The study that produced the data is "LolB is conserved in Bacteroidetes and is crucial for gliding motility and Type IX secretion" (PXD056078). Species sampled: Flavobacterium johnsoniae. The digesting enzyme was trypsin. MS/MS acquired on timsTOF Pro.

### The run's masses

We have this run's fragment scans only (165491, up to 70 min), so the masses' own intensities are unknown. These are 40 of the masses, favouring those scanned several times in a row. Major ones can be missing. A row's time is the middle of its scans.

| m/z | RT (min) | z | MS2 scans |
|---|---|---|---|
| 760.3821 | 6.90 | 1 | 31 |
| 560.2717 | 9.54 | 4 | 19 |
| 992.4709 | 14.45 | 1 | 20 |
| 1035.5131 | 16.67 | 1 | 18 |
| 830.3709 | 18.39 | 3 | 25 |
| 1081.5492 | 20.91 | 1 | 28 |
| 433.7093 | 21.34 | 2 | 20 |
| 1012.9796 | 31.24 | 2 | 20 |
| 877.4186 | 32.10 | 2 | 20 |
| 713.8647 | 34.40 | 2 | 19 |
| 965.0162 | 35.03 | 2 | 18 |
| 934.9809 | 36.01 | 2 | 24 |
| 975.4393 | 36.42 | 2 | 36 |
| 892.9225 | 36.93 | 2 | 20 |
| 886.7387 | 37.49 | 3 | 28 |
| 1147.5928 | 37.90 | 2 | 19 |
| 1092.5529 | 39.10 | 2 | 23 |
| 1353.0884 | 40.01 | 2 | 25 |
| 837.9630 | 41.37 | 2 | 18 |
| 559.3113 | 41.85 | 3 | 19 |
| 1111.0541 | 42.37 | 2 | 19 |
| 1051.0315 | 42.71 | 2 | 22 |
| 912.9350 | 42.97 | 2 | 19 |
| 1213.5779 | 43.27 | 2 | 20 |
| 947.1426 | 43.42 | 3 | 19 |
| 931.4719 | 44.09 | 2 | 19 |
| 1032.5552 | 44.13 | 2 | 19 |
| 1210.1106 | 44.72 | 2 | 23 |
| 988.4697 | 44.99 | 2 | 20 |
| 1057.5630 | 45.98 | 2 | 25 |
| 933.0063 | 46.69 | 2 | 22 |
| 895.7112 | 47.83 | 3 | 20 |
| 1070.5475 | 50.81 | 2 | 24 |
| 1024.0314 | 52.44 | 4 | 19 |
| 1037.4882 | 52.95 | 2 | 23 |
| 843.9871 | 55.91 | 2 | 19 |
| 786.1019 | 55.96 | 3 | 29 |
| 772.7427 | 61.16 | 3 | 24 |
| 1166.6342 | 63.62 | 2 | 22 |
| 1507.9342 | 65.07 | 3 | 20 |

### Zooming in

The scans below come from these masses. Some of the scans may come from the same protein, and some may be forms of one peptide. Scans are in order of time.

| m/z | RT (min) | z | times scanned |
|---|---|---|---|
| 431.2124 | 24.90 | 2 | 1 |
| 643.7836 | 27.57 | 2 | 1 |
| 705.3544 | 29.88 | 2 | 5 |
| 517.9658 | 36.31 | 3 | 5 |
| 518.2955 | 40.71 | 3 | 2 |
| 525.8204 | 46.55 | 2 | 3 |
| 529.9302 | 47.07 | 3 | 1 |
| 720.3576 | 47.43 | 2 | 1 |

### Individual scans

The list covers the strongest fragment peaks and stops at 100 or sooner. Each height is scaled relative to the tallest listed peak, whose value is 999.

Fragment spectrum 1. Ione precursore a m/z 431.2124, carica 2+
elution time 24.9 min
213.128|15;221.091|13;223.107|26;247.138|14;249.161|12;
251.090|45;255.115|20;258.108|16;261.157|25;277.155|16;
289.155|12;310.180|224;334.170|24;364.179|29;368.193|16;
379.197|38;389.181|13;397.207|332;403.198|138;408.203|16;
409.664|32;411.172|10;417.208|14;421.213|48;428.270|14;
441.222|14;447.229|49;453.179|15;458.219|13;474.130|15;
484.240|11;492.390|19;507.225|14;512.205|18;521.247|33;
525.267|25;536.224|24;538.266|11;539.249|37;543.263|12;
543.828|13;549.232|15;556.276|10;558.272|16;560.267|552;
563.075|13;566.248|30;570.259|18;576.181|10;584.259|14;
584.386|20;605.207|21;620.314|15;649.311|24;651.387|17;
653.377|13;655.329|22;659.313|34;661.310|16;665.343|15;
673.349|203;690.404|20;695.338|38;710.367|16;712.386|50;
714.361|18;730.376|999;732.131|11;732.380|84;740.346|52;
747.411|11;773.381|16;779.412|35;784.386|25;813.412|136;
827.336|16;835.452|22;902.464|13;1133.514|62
Peptide: MGLYSYK
Confidence: 99%
Runners-up: none
Fragment assignments:
* 249.161 = int(LY-CO)
* 277.155 = int(LY)
* 310.180 = y2
* 379.197 = y3-H2O
* 397.207 = y3
* 560.267 = y4
* 673.349 = y5
* 730.376 = y6

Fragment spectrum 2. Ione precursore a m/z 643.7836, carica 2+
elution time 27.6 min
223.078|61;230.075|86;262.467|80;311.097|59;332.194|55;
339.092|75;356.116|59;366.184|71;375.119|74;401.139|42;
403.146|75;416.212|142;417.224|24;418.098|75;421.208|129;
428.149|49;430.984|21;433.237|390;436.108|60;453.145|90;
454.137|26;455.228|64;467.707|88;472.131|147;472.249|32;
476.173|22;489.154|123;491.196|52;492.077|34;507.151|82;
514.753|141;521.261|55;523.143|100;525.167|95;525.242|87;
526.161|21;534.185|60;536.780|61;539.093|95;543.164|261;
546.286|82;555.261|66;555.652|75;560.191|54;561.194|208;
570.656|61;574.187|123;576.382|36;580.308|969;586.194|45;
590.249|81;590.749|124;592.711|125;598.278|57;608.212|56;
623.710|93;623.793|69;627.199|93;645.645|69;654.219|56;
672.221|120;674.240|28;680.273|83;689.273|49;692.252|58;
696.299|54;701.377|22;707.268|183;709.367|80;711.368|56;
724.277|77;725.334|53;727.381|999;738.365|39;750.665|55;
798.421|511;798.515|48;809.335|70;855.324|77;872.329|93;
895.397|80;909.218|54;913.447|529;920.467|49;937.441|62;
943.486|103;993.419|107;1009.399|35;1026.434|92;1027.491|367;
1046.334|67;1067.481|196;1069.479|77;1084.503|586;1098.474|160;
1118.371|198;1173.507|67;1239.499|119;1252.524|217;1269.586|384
Peptide: DSGNDAFFTANK
Confidence: 99%
Runners-up: none
Fragment assignments:
* 332.194 = y3
* 356.116 = b4-H2O
* 366.184 = int(AFF)
* 416.212 = y4-NH3
* 433.237 = y4
* 472.131 = b5-NH3
* 489.154 = b5
* 543.164 = b6-NH3
* 560.191 = b6
* 580.308 = y5
* 707.268 = b7
* 709.367 = y6-H2O
* 727.381 = y6
* 798.421 = y7
* 913.447 = y8
* 1009.399 = b10-NH3
* 1026.434 = b10
* 1027.491 = y9
* 1067.481 = y10-NH3
* 1084.503 = y10

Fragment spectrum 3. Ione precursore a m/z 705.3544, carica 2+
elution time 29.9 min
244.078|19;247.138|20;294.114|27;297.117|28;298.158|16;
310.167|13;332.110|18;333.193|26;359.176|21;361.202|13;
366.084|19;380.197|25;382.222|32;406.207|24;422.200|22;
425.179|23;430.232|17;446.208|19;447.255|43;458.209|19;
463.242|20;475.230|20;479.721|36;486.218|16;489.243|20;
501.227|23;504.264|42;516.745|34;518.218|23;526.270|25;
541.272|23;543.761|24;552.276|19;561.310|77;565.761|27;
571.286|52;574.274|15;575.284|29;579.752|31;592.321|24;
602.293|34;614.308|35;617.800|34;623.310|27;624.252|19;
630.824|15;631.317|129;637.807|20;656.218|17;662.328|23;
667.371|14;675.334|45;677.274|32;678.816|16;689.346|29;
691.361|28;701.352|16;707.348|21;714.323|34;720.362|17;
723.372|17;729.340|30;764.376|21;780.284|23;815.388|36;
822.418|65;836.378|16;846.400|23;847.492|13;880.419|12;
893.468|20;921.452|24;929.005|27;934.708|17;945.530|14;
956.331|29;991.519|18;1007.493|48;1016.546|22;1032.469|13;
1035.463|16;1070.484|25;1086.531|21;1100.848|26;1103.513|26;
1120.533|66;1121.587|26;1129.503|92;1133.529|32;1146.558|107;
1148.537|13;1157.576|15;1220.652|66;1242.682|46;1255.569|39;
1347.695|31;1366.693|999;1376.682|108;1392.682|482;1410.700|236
Peptide: MDLSAIGAFEEVK
Confidence: 30%
Runners-up: anything else (70%)
Fragment assignments:
* 504.264 = y4
* 518.218 = b5
* 630.824 = y12-H2O^2
* 631.317 = b6
* 1007.493 = a10
* 1035.463 = b10

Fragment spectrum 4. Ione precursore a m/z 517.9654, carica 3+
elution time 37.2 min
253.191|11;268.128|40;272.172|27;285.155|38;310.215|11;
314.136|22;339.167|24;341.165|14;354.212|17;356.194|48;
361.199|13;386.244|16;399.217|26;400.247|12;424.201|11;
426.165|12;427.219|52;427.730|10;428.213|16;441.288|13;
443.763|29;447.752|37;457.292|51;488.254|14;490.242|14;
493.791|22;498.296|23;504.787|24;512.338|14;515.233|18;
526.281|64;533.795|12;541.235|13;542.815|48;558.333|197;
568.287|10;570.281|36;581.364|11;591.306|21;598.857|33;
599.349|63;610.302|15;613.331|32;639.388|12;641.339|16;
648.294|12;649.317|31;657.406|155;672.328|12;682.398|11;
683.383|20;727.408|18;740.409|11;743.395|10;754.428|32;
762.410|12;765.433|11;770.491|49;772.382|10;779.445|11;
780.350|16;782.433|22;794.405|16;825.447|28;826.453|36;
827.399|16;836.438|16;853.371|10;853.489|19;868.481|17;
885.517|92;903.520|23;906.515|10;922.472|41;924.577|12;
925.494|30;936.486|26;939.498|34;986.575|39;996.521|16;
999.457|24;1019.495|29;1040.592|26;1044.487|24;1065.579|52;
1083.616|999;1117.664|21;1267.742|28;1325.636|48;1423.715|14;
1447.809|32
Peptide: NGIAIPTDLVTGKPR
Confidence: 99%
Runners-up: none
Fragment assignments:
* 268.128 = b3-NH3
* 272.172 = y2
* 285.155 = b3
* 314.136 = int(PTD)
* 339.167 = b4-NH3
* 356.194 = b4
* 386.244 = int(VTGK)
* 427.219 = int(IPTD)
* 457.292 = y4
* 493.791 = y9^2
* 533.795 = y10-NH3^2
* 558.333 = y5
* 598.857 = y11^2
* 639.388 = y6-H2O
* 657.406 = y6
* 682.398 = y13-NH3^2
* 770.491 = y7
* 868.481 = y8-NH3
* 885.517 = y8
* 986.575 = y9
* 1083.616 = y10
* 1267.742 = y12

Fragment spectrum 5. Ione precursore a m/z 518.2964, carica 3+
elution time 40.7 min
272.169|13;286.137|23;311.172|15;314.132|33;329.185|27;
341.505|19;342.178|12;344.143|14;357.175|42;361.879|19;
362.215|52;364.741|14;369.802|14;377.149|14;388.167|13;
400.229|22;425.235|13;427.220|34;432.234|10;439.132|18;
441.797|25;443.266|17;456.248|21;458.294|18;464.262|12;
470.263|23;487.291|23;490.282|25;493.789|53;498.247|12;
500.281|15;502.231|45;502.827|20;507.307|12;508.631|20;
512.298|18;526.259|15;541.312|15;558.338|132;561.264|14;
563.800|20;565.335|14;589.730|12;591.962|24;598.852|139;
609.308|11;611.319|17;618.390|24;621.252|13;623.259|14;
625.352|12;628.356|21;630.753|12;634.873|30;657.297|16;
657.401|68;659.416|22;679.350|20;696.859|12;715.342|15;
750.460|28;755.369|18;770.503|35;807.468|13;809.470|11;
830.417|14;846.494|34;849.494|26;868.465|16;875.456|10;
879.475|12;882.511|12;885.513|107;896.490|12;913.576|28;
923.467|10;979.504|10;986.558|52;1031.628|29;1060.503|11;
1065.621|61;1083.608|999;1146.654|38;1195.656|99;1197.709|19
Against scan 4, the neutral mass is about 0.99 Da heavier. Shared peaks include scan 4's y5, y6, y7, y8, y9, y9^2, y10 and y11^2.
Peptide: N[Deamidated]GIAIPTDLVTGKPR
Confidence: 95%
Runners-up: none
Fragment assignments:
* 272.169 = y2
* 286.137 = b3
* 314.132 = int(PTD)
* 357.175 = b4
* 427.220 = int(IPTD)
* 443.266 = y8^2
* 470.263 = b5
* 493.789 = y9^2
* 512.298 = p-H2O^3
* 541.312 = y5-NH3
* 558.338 = y5
* 598.852 = y11^2
* 657.401 = y6
* 770.503 = y7
* 885.513 = y8
* 896.490 = b9
* 986.558 = y9
* 1065.621 = y10-H2O
* 1083.608 = y10

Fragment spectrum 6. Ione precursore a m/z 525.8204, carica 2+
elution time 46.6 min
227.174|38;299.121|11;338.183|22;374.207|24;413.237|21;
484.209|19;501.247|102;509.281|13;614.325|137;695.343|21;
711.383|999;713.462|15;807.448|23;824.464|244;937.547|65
Peptide: LLLPLYYR
Confidence: 99%
Runners-up: none
Fragment assignments:
* 227.174 = b2
* 338.183 = y2
* 374.207 = int(PLY)
* 501.247 = y3
* 614.325 = y4
* 711.383 = y5
* 713.462 = b6
* 807.448 = y6-NH3
* 824.464 = y6
* 937.547 = y7

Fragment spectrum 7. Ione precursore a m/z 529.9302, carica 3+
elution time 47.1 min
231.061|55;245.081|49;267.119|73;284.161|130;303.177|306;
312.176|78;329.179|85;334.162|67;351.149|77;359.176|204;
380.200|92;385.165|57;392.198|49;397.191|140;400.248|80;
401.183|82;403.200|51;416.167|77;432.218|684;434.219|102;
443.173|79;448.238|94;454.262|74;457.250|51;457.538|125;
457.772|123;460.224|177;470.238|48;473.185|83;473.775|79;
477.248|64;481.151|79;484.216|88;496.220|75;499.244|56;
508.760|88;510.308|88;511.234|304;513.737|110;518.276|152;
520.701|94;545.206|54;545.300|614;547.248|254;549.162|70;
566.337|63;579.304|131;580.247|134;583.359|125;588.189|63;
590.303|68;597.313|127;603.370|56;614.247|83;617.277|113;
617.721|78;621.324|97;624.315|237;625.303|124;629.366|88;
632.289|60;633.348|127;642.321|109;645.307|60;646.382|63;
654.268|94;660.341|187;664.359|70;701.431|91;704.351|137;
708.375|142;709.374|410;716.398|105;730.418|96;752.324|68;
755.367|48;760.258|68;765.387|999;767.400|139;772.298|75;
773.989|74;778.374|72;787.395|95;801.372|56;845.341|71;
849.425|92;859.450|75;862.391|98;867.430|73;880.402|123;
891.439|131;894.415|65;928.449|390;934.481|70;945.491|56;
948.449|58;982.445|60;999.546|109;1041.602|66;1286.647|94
Peptide: MNLTSIYGYIEQR
Confidence: 99%
Runners-up: none
Fragment assignments:
* 303.177 = y2
* 329.179 = int(NLT)
* 359.176 = b3
* 432.218 = y3
* 448.238 = y11^3
* 460.224 = b4
* 545.300 = y4
* 547.248 = b5
* 642.321 = b6-H2O
* 660.341 = b6
* 708.375 = y5
* 765.387 = y6
* 928.449 = y7

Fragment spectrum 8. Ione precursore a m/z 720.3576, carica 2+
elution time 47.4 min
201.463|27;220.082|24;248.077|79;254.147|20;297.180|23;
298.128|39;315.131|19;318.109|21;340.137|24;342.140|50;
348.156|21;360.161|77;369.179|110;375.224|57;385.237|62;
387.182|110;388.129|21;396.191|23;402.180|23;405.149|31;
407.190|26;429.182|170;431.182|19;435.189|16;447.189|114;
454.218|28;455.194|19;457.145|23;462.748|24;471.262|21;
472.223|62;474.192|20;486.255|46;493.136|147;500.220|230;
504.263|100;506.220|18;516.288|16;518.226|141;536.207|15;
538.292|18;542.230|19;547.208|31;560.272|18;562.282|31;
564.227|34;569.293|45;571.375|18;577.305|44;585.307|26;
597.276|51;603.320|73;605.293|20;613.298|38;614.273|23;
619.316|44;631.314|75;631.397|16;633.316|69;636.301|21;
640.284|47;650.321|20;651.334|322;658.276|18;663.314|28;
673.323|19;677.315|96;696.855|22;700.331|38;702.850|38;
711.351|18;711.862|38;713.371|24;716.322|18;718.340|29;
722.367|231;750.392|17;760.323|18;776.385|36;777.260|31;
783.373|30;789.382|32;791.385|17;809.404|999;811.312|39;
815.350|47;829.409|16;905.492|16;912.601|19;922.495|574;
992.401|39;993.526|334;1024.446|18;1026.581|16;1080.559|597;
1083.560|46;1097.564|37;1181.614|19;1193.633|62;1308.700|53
Peptide: MDLSAISAFEEVK
Confidence: 99%
Runners-up: none
Fragment assignments:
* 348.156 = int(AFE)
* 360.161 = b3
* 375.224 = y3
* 429.182 = b4-H2O
* 435.189 = int(SAFE)
* 447.189 = b4
* 486.255 = y4-H2O
* 500.220 = b5-H2O
* 504.263 = y4
* 518.226 = b5
* 603.320 = a6
* 613.298 = b6-H2O
* 631.314 = b6
* 633.316 = y5-H2O
* 651.334 = y5
* 700.331 = b7-H2O
* 711.351 = p-H2O^2
* 718.340 = b7
* 722.367 = y6
* 789.382 = b8
* 791.385 = y7-H2O
* 809.404 = y7
* 922.495 = y8
* 993.526 = y9
* 1080.559 = y10
* 1193.633 = y11

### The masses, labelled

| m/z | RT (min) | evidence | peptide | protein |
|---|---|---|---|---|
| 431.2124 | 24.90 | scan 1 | MGLYSYK | Na+/proline symporter (A0A1M5J4D0) |
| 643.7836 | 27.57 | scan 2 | DSGNDAFFTANK | Na+/proline symporter (A0A1M5J4D0) |
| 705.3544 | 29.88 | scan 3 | MDLSAIGAFEEVK (only a guess) | a variant or close relative of Na+/proline symporter (A0A1M5J4D0), if the peptide is right |
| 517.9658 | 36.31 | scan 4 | NGIAIPTDLVTGKPR | Na+/proline symporter (A0A1M5J4D0) |
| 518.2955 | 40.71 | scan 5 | N[Deamidated]GIAIPTDLVTGKPR | Na+/proline symporter (A0A1M5J4D0) |
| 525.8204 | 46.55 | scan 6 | LLLPLYYR | Na+/proline symporter (A0A1M5J4D0) |
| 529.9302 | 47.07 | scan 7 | MNLTSIYGYIEQR | Na+/proline symporter (A0A1M5J4D0) |
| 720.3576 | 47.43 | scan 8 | MDLSAISAFEEVK | Na+/proline symporter (A0A1M5J4D0) |

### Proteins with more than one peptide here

- Scans 1, 2, 4, 5, 6, 7 and 8: 6 peptides of Na+/proline symporter (SAMN05444388_102380, A0A1M5J4D0). These scans cover residues 28-39, 94-121, 207-219 and 305-319 of its 501 residues. Scan 3 may belong here too.